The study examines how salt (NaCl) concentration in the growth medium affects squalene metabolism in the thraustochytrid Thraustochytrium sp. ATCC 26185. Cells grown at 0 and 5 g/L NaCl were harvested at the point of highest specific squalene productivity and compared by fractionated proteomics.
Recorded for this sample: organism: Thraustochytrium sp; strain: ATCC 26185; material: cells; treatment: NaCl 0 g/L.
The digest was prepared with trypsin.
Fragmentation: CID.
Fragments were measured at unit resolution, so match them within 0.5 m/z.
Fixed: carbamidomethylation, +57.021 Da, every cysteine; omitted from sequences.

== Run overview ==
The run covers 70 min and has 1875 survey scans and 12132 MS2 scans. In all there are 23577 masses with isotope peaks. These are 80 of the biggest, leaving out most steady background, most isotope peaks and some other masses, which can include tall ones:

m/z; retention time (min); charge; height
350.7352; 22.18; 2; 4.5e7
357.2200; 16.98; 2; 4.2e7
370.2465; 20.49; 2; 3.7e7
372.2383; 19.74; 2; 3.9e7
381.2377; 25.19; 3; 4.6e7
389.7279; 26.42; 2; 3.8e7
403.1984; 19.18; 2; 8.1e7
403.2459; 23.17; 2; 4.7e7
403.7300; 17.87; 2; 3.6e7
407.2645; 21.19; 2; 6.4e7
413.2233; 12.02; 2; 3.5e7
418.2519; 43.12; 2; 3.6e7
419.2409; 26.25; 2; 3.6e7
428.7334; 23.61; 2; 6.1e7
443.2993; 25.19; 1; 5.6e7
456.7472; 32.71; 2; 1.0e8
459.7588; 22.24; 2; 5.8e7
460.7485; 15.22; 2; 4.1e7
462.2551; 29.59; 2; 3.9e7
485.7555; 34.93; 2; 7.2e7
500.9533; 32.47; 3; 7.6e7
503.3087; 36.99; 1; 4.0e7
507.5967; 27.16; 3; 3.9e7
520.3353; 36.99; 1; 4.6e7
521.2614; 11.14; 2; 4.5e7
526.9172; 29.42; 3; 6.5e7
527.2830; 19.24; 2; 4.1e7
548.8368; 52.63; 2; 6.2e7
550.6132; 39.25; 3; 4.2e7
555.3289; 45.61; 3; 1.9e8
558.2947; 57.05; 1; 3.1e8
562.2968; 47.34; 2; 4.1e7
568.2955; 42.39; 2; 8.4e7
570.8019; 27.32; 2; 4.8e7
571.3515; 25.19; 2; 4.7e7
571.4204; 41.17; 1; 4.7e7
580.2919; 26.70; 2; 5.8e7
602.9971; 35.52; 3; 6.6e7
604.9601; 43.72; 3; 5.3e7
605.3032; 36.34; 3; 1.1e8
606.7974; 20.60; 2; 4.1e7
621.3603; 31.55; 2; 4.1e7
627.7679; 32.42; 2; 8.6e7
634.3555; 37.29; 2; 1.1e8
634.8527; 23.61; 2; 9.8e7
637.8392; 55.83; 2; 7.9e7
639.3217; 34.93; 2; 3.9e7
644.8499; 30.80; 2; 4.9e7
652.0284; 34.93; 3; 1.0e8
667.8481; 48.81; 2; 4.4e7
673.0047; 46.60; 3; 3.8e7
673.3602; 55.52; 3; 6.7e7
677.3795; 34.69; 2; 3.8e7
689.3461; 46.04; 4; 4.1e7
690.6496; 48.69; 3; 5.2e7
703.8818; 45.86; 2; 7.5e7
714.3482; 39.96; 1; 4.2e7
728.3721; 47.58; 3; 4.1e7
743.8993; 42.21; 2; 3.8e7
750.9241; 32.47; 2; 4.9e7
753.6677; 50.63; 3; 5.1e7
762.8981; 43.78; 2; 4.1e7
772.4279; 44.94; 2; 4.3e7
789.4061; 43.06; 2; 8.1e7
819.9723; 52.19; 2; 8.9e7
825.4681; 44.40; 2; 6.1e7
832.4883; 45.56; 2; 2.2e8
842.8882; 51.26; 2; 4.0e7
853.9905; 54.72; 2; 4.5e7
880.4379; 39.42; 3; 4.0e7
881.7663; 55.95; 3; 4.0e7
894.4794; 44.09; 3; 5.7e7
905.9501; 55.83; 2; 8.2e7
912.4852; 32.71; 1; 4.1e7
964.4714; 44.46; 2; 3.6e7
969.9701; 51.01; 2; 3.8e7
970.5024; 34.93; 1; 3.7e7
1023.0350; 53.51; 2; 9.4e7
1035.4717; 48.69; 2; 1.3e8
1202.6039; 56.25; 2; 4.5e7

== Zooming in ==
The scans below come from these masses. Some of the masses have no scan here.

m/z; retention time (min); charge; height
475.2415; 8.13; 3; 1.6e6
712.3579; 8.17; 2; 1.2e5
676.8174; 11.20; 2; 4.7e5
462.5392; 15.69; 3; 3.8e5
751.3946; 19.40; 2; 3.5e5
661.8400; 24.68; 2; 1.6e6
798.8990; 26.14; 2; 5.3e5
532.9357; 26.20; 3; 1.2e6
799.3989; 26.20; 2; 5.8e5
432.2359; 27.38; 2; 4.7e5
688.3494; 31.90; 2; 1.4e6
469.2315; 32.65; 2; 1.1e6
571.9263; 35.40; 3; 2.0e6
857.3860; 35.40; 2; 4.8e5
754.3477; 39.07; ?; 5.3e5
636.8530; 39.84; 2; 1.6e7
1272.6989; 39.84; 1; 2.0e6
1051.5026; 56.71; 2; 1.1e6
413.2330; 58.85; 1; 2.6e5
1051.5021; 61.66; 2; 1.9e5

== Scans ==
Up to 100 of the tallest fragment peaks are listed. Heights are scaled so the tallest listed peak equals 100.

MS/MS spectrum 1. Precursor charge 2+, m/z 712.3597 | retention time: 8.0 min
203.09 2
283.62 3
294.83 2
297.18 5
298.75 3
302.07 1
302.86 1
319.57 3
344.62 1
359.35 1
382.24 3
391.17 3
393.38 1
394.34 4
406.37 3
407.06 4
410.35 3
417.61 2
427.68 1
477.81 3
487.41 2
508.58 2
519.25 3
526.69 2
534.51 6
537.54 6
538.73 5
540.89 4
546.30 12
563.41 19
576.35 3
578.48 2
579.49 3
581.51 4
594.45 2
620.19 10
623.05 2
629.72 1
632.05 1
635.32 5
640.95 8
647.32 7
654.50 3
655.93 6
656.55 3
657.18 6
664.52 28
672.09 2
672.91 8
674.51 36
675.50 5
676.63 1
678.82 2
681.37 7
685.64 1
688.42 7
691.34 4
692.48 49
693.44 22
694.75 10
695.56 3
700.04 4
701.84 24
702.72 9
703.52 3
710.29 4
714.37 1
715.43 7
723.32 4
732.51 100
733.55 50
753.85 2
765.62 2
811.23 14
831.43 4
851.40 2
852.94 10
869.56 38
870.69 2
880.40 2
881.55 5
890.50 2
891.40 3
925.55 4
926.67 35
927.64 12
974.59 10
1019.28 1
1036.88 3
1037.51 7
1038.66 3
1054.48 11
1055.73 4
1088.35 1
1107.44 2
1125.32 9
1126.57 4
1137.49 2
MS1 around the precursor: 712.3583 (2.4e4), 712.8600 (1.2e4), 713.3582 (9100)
Candidates:
1) GGAIAQGHPTGASGSR, probability 99%
Assignments: 406.37 y4, 534.51 y6, 537.54 b7-H2O, 563.41 y12++, 620.19 y13++, 635.32 y7, 664.52 a8, 674.51 b8-H2O, 692.48 b8, 693.44 b8 isotope, 715.43 y8-NH3, 732.51 y8, 733.55 y8 isotope, 869.56 y9, 870.69 y9 isotope, 890.50 b10, 926.67 y10, 927.64 y10 isotope, 1054.48 y11

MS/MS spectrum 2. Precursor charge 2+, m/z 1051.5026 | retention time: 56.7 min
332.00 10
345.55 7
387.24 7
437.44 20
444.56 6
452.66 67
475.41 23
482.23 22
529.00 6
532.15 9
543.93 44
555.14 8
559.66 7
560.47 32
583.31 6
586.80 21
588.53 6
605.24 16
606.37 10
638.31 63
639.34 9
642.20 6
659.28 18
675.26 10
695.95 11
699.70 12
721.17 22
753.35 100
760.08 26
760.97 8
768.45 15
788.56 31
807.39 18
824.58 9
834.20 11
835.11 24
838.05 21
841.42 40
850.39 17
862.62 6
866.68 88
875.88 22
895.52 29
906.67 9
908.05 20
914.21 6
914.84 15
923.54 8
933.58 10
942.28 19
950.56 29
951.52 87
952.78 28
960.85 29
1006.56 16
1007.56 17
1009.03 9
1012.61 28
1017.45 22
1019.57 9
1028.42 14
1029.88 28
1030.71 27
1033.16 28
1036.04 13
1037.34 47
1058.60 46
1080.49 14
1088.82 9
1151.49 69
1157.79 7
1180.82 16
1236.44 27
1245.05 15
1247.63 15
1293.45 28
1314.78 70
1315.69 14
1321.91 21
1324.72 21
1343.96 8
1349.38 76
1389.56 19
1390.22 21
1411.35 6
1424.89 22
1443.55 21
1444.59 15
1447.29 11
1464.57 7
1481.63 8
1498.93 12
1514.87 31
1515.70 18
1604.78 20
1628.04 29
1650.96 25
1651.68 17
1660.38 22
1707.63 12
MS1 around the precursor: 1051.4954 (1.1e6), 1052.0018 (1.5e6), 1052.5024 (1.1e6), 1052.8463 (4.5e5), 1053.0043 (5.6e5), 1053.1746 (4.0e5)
Candidates:
1) PDYVLAEYVWIDADGGYR, probability 99%
Assignments: 452.66 y4, 475.41 b4, 560.47 a5, 588.53 b5, 638.31 y6, 639.34 y6 isotope, 659.28 b6, 753.35 y7, 788.56 b7, 866.68 y8, 923.54 a8, 933.58 b8-H2O, 951.52 b8, 1151.49 y10, 1314.78 y11, 1315.69 y11 isotope, 1464.57 b12, 1514.87 y13, 1515.70 y13 isotope, 1628.04 y14, 1650.96 b14

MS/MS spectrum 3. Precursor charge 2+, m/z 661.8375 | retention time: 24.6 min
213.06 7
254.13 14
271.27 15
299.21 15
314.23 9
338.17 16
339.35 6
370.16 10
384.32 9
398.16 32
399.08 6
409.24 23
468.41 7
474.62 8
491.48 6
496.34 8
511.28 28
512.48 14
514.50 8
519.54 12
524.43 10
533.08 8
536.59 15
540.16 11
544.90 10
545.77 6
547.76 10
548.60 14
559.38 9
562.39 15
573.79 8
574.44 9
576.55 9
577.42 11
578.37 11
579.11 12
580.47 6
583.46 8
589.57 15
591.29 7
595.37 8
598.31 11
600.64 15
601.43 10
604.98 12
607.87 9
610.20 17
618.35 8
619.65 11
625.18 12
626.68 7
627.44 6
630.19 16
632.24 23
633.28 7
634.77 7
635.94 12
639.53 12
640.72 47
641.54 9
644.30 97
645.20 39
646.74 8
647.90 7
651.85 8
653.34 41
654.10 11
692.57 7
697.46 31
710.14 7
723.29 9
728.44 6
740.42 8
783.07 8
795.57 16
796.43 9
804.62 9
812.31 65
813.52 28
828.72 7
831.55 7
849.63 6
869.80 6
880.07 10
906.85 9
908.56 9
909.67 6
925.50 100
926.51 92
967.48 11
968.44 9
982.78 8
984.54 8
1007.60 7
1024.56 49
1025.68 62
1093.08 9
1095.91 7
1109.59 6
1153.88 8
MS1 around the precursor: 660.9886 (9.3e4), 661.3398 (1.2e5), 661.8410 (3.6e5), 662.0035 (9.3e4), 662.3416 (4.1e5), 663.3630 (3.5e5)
Candidates:
1) AGAVVIDNSSAYR, probability 99%
Assignments: 271.27 a4, 299.21 b4, 338.17 y2, 370.16 a5, 398.16 b5, 399.08 b5 isotope, 409.24 y3, 496.34 y4, 511.28 b6, 562.39 y10++, 697.46 y6, 740.42 b8, 812.31 y7, 925.50 y8, 967.48 b11-H2O, 1024.56 y9

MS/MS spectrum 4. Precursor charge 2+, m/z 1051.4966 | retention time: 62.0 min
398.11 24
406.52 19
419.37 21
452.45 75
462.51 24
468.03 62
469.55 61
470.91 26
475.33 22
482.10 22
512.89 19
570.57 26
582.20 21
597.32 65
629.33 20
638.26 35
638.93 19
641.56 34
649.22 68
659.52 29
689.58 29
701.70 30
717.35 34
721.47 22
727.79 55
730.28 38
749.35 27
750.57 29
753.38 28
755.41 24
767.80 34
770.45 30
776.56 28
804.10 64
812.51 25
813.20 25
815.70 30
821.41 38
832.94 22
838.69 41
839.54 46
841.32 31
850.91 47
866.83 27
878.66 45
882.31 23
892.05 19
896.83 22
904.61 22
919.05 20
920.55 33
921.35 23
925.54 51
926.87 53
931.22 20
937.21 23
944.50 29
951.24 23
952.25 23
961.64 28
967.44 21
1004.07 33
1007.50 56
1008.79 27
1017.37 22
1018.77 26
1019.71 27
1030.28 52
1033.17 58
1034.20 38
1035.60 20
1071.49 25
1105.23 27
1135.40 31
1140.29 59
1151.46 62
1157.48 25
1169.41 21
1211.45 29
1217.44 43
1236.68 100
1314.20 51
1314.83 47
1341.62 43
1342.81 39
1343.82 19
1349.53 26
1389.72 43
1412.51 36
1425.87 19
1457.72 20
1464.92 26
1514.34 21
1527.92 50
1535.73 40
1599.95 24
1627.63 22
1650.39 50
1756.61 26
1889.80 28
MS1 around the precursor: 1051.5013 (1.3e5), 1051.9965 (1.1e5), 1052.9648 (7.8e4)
The same precursor as scan 2, but 5 min later. Shared peaks include that scan's b6, b8, y4, y6, y7, y10, y11 and y14.
Candidates:
1) PDYVLAEYVWIDADGGYR, probability 99%
Assignments: 452.45 y4, 475.33 b4, 638.26 y6, 659.52 b6, 753.38 y7, 770.45 b7-H2O, 951.24 b8, 1151.46 y10, 1236.68 b10, 1314.83 y11, 1349.53 b11, 1535.73 b13, 1627.63 y14, 1889.80 y16

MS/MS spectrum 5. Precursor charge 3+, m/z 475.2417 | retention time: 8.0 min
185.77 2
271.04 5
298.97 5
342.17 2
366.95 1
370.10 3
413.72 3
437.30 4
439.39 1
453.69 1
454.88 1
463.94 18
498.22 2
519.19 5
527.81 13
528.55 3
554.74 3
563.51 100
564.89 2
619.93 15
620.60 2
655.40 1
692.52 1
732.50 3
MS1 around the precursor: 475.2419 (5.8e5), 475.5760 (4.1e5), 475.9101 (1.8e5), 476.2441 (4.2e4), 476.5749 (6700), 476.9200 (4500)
Same neutral mass as scan 1, in a different charge state and at about the same time. Shared peaks include that scan's y8, y12++ and y13++.
Candidates:
1) GGAIAQGHPTGASGSR, probability 90%
Assignments: 271.04 a4, 298.97 b4, 370.10 b5, 413.72 y13+++, 463.94 y10++, 527.81 y11++, 563.51 y12++, 619.93 y13++, 732.50 y8

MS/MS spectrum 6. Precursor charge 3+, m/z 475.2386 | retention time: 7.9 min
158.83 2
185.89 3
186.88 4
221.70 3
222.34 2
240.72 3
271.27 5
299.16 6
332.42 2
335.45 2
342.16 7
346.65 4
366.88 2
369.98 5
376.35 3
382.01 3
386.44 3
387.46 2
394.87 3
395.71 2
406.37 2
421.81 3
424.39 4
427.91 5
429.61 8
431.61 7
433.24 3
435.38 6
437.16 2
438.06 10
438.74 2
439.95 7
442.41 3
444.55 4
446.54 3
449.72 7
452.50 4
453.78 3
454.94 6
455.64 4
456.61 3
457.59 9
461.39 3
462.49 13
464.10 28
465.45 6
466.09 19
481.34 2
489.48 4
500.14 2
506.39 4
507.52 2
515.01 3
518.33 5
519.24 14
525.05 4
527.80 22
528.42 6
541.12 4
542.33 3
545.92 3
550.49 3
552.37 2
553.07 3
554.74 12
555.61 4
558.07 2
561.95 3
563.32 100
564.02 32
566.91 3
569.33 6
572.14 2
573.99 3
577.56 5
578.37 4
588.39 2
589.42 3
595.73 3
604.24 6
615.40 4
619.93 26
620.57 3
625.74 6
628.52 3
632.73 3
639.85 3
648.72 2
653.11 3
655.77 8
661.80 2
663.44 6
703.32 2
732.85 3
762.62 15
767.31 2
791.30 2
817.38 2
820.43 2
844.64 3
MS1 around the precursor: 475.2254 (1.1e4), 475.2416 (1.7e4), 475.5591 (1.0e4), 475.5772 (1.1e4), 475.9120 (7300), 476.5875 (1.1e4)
Same precursor as scan 5 and at about the same time. Recurring here: scan 5's b4, y10++, y11++, y12++ and y13++.
Candidates:
1) GGAIAQGHPTGASGSR, probability 98%
Assignments: 299.16 b4, 464.10 y10++, 519.24 y11-NH3++ or y11-H2O++, 527.80 y11++, 554.74 y12-NH3++ or y12-H2O++, 563.32 y12++, 619.93 y13++

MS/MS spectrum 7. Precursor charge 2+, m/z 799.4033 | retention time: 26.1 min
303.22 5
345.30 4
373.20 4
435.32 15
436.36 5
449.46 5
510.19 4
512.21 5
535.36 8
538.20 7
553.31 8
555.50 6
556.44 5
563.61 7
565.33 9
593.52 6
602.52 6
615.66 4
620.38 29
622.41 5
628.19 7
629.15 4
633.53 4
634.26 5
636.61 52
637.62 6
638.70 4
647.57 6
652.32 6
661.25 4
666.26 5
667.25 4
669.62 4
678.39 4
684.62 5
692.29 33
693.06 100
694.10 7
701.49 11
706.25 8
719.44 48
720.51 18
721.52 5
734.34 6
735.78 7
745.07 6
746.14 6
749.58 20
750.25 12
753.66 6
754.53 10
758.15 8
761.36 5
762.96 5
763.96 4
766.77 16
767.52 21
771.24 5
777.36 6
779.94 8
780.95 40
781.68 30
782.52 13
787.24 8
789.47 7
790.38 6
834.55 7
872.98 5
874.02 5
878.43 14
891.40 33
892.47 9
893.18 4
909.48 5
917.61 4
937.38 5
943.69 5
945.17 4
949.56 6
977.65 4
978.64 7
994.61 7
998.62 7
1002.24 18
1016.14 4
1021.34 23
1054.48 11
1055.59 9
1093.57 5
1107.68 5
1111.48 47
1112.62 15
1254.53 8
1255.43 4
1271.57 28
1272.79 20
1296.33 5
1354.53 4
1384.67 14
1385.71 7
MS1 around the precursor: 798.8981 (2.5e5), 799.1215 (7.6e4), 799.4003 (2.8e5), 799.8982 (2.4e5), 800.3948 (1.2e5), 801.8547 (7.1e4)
Candidates:
1) VLICGYGDVGKGCAK via the M+1 peak, probability 99%
Assignments: 435.32 y4, 436.36 y4 isotope, 620.38 y6, 636.61 y12++, 678.39 a6, 693.06 y13++, 719.44 y7, 720.51 y7 isotope, 749.58 y14++, 878.43 b8, 891.40 y9, 892.47 y9 isotope, 1054.48 y10, 1055.59 y10 isotope, 1093.57 y11-H2O, 1111.48 y11, 1112.62 y11 isotope, 1254.53 y12-NH3, 1255.43 y12-NH3 isotope, 1271.57 y12, 1384.67 y13, 1385.71 y13 isotope

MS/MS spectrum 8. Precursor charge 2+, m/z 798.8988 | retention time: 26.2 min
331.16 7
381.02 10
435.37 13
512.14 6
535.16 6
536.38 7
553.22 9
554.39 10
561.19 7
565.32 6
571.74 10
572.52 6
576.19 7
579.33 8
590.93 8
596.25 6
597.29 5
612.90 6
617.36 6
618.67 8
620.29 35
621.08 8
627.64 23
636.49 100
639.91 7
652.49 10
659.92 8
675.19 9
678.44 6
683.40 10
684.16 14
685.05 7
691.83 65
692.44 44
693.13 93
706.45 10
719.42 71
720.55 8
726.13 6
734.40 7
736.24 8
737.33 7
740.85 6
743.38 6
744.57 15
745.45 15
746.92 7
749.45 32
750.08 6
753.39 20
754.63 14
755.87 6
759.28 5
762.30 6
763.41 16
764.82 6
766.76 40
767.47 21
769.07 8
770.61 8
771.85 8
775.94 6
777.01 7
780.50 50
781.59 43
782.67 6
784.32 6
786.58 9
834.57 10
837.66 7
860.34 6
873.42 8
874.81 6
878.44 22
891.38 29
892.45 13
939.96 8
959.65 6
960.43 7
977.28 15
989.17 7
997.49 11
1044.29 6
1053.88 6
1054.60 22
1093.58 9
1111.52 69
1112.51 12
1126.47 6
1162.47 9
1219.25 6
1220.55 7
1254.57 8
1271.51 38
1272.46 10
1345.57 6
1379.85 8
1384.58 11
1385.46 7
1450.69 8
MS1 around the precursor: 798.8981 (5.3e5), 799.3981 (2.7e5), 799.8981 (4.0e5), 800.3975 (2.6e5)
Candidates:
1) VLICGYGDVGKGCAK, probability 99%
Assignments: 620.29 y6, 636.49 y12++, 678.44 a6, 693.13 y13++, 706.45 b6, 719.42 y7, 720.55 y7 isotope, 745.45 b7-H2O, 749.45 y14++, 763.41 b7, 860.34 b8-H2O, 873.42 y9-H2O, 878.44 b8, 891.38 y9, 892.45 y9 isotope, 1054.60 y10, 1093.58 y11-H2O, 1111.52 y11, 1112.51 y11 isotope, 1162.47 b11, 1254.57 y12-NH3, 1271.51 y12, 1272.46 y12 isotope, 1384.58 y13, 1385.46 y13 isotope, 1450.69 b14

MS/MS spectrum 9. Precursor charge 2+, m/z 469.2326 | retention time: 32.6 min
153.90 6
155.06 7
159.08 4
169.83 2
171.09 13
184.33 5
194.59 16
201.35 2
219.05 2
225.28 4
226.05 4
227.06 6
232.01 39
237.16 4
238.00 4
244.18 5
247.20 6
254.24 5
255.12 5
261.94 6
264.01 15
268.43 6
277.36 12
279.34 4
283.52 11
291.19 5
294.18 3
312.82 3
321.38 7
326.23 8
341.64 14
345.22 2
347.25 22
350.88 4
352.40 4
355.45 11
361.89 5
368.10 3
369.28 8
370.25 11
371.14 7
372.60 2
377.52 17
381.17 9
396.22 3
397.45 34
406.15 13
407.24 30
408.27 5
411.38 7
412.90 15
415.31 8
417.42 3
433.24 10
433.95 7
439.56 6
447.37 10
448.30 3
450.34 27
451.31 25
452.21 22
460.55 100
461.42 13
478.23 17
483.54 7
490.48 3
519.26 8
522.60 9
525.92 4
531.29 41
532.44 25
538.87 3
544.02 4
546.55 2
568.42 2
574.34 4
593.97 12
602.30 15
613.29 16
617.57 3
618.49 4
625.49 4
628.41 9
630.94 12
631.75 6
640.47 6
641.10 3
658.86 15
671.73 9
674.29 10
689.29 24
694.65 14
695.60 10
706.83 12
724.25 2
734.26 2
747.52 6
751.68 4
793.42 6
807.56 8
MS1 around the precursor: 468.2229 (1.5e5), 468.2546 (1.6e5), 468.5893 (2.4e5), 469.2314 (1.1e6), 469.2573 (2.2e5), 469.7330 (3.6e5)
Candidates:
1) WGYALDGR, probability 99%
Assignments: 232.01 y2, 244.18 b2, 347.25 y3, 407.24 b3, 408.27 b3 isotope, 460.55 precursor-H2O++, 478.23 b4, 531.29 y5

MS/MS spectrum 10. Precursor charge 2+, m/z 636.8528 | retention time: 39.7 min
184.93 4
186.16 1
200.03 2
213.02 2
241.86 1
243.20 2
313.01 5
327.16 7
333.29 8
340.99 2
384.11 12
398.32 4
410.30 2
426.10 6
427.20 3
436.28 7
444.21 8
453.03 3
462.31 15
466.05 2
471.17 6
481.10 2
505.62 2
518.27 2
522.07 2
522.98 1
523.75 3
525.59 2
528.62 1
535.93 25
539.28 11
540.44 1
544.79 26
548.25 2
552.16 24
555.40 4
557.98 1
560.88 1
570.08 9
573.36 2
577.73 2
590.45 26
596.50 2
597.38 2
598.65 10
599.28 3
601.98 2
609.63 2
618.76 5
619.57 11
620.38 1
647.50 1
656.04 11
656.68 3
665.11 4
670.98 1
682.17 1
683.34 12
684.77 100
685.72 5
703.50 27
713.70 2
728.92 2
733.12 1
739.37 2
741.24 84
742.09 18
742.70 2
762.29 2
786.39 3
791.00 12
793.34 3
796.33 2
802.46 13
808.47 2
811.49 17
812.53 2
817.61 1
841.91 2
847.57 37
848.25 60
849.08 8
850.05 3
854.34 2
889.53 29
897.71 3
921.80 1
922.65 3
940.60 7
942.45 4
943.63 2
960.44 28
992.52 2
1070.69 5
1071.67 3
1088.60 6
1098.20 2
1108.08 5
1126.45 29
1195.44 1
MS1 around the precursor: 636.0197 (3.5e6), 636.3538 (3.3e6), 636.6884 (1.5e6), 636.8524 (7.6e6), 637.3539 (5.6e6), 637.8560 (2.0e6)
Candidates:
1) ALQASVLQEWK, probability 99%
Assignments: 313.01 b3, 333.29 y2, 384.11 b4, 444.21 y3-H2O, 462.31 y3, 471.17 b5, 535.93 y9-H2O++, 544.79 y9++, 552.16 b6-H2O, 573.36 y4-NH3, 590.45 y4, 683.34 b7, 703.50 y5, 793.34 b8-H2O, 802.46 y6, 811.49 b8, 812.53 b8 isotope, 889.53 y7, 922.65 b9-H2O, 940.60 b9, 942.45 y8-H2O, 960.44 y8, 1070.69 y9-H2O, 1088.60 y9, 1126.45 b10

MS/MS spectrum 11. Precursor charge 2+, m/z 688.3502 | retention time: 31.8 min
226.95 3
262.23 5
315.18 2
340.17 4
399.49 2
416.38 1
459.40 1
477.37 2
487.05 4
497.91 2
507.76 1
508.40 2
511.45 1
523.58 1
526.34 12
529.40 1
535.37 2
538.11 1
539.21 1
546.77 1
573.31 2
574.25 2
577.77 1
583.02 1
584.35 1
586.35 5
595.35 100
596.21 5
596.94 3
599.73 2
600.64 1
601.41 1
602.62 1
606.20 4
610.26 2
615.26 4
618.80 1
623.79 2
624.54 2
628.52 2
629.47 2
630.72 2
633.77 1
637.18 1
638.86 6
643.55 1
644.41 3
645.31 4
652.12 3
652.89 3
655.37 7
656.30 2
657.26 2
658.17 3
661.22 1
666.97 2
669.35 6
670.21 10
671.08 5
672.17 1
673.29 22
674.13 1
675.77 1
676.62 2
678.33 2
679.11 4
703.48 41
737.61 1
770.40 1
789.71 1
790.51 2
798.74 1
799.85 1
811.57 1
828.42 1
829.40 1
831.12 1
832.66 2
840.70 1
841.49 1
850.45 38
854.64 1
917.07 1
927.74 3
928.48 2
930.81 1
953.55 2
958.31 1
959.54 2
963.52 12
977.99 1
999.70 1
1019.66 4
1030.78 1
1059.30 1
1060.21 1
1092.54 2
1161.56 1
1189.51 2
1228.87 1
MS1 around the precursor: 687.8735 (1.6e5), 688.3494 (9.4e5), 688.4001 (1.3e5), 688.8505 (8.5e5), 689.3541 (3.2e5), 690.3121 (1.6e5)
Candidates:
1) VSPEIFPAGTDSR, probability 99%
Assignments: 262.23 y2, 526.34 b5, 535.37 y5, 586.35 y11-H2O++, 595.35 y11++, 606.20 y6, 638.86 y12++, 645.31 a6, 655.37 b6-H2O, 656.30 b6-H2O isotope, 673.29 b6, 674.13 b6 isotope, 703.48 y7, 850.45 y8, 963.52 y9, 1189.51 y11

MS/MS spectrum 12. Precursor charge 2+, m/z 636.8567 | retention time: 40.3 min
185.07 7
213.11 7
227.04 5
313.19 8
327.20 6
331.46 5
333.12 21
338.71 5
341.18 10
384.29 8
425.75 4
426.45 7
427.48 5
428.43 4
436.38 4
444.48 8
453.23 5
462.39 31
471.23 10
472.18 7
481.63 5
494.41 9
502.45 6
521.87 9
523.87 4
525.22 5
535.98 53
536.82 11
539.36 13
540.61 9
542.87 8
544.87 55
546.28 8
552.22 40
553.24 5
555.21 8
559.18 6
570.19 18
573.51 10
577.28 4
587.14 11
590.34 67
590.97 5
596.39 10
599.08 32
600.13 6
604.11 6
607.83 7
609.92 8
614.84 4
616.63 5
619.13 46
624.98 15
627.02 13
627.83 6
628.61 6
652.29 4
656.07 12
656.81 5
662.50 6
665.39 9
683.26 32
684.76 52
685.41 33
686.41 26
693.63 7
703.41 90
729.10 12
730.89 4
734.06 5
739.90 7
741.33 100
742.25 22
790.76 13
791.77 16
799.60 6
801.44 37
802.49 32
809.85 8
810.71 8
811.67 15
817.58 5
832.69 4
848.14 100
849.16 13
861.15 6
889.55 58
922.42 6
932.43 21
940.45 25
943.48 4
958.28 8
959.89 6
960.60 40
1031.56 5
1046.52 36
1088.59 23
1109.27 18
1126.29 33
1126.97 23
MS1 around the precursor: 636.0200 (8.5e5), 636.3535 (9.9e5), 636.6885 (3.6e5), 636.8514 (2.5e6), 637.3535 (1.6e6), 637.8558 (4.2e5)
Same precursor as scan 10. Shared peaks include scan 10's y3, y4, y5, y6, y7, y8, y9 and y9++.
Candidates:
1) ALQASVLQEWK, probability 99%
Assignments: 313.19 b3, 333.12 y2, 384.29 b4, 453.23 b5-H2O, 462.39 y3, 471.23 b5, 544.87 y9++, 590.34 y4, 665.39 b7-H2O, 703.41 y5, 802.49 y6, 889.55 y7, 940.45 b9, 943.48 y8-NH3, 960.60 y8, 1088.59 y9

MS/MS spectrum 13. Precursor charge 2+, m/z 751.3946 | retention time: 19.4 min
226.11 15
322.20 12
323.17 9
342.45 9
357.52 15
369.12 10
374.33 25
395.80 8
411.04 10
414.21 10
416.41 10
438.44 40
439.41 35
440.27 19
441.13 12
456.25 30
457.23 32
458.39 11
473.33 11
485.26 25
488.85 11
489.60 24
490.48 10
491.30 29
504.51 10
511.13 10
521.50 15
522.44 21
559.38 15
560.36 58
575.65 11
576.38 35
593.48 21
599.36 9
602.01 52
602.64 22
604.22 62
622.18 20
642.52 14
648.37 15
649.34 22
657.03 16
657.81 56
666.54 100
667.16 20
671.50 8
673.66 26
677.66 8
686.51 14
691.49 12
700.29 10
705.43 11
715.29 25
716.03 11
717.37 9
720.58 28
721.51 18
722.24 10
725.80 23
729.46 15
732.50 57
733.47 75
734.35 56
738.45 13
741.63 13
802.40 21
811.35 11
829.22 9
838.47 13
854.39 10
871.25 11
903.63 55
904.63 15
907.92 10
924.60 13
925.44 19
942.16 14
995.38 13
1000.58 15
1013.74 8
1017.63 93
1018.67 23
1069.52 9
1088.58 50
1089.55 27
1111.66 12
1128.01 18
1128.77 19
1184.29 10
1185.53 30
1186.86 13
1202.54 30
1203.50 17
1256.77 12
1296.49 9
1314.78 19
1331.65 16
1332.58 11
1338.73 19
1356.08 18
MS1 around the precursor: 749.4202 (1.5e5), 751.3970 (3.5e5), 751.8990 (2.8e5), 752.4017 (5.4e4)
Candidates:
1) AVENANTEIADKVK, probability 99%
Assignments: 374.33 y3, 414.21 b4, 485.26 b5, 560.36 y5, 599.36 b6, 602.01 y11++, 666.54 y12++, 700.29 b7, 716.03 y13++, 802.40 y7, 811.35 b8-H2O, 903.63 y8, 904.63 y8 isotope, 925.44 b9-NH3, 1000.58 y9-NH3, 1017.63 y9, 1018.67 y9 isotope, 1088.58 y10, 1089.55 y10 isotope, 1202.54 y11, 1203.50 y11 isotope, 1331.65 y12, 1332.58 y12 isotope, 1338.73 b13-NH3

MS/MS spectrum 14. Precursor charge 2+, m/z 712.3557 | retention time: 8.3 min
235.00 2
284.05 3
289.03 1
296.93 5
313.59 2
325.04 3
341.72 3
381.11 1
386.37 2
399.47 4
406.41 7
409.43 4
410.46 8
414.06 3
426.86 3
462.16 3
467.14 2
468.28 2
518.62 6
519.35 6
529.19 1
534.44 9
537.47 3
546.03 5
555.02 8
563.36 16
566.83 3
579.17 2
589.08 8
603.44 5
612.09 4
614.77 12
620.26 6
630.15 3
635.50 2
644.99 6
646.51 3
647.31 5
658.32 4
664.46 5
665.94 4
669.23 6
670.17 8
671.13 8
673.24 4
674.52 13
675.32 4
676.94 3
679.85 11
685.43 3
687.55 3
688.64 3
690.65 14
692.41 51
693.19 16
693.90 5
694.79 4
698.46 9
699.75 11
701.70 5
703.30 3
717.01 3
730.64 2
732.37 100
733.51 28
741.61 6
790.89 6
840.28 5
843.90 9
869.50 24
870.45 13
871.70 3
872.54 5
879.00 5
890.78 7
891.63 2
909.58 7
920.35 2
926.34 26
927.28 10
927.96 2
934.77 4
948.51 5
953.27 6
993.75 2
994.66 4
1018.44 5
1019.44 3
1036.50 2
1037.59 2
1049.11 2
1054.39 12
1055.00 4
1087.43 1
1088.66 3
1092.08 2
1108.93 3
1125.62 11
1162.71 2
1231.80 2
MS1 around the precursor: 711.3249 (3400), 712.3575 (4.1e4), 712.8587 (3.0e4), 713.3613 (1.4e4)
The same precursor as scan 1 and at about the same time. Recurring here: that scan's b8, y4, y6, y8, y9, y10, y11 and y12++.
Candidates:
1) GGAIAQGHPTGASGSR, probability 99%
Assignments: 406.41 y4, 534.44 y6, 537.47 b7-H2O, 563.36 y12++, 674.52 b8-H2O, 692.41 b8, 732.37 y8, 733.51 y8 isotope, 869.50 y9, 870.45 y9 isotope, 872.54 b10-H2O, 926.34 y10, 927.28 y10 isotope, 1018.44 b12, 1019.44 b12 isotope, 1037.59 y11-NH3, 1054.39 y11, 1088.66 b13-NH3, 1125.62 y12, 1162.71 b14

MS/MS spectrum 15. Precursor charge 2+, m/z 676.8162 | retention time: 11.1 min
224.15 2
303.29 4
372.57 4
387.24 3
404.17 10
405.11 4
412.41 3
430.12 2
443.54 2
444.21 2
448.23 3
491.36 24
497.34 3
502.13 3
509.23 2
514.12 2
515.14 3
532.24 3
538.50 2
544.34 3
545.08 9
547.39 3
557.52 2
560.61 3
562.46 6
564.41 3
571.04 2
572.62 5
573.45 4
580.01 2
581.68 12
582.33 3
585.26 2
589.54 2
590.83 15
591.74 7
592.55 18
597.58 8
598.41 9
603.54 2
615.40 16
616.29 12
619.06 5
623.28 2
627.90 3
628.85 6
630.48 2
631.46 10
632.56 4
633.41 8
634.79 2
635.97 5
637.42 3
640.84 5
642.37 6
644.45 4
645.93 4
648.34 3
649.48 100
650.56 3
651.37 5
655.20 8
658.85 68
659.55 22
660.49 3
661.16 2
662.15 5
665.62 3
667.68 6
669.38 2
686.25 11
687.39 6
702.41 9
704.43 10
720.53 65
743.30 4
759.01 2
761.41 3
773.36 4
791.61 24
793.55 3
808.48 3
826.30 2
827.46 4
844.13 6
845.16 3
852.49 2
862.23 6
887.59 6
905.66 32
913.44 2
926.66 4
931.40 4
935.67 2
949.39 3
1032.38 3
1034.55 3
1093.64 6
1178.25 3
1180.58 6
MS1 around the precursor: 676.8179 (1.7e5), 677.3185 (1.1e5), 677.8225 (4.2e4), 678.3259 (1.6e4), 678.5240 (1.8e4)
Candidates:
1) ATSGMNAAGTSTQR, probability 99%
Assignments: 303.29 y2, 404.17 y3, 448.23 b5, 491.36 y4, 544.34 b6-H2O, 562.46 b6, 590.83 y12++, 592.55 y5, 615.40 b7-H2O, 631.46 y6-H2O, 632.56 y6-H2O isotope, 633.41 b7, 649.48 y6, 650.56 y6 isotope, 702.41 y7-H2O, 704.43 b8, 720.53 y7, 761.41 b9, 791.61 y8, 887.59 y9-H2O, 905.66 y9, 1093.64 y11, 1180.58 y12

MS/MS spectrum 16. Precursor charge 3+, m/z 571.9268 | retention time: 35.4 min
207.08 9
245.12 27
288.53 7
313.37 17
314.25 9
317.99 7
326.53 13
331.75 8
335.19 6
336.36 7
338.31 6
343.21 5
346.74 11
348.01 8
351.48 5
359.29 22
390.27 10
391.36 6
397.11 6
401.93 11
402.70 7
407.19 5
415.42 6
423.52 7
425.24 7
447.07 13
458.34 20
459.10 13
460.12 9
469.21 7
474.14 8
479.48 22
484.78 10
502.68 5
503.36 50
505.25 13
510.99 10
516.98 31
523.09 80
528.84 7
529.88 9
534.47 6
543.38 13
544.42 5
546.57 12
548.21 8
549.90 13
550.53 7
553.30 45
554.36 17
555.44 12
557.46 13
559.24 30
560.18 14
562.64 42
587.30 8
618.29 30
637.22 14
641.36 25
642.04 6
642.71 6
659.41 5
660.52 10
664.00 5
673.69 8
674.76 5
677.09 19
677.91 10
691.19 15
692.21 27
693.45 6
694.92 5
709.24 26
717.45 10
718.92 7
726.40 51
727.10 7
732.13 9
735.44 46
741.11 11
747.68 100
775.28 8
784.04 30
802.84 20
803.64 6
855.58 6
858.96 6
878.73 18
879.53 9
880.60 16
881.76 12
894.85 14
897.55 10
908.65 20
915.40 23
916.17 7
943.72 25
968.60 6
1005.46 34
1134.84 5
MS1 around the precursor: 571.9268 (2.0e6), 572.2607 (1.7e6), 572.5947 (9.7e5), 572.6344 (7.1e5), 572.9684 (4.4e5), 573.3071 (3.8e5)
Candidates:
1) FPSFTEPSEGYHGMK, probability 99%
Assignments: 245.12 b2, 335.19 y3, 447.07 b8++, 503.36 y9++, 523.09 y14+++, 618.29 y11++ or y5-NH3, 692.21 y6 or y12++, 709.24 b6, 718.92 b13++, 726.40 y13-H2O++, 735.44 y13++, 784.04 y14++, 1005.46 y9

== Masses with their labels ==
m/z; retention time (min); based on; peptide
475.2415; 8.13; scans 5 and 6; GGAIAQGHPTGASGSR
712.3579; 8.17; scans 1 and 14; GGAIAQGHPTGASGSR
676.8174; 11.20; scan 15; ATSGMNAAGTSTQR
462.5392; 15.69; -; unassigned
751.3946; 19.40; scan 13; AVENANTEIADKVK
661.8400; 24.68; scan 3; AGAVVIDNSSAYR
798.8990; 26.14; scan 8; VLICGYGDVGKGCAK
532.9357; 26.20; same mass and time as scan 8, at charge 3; VLICGYGDVGKGCAK
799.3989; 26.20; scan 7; VLICGYGDVGKGCAK via the M+1 peak
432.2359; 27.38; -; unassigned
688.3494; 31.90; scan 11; VSPEIFPAGTDSR
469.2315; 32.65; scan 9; WGYALDGR
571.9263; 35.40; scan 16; FPSFTEPSEGYHGMK
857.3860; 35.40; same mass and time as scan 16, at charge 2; FPSFTEPSEGYHGMK
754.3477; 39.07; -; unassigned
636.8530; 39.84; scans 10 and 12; ALQASVLQEWK
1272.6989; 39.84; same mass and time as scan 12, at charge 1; ALQASVLQEWK
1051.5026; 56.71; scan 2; PDYVLAEYVWIDADGGYR
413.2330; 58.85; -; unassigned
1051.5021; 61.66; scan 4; PDYVLAEYVWIDADGGYR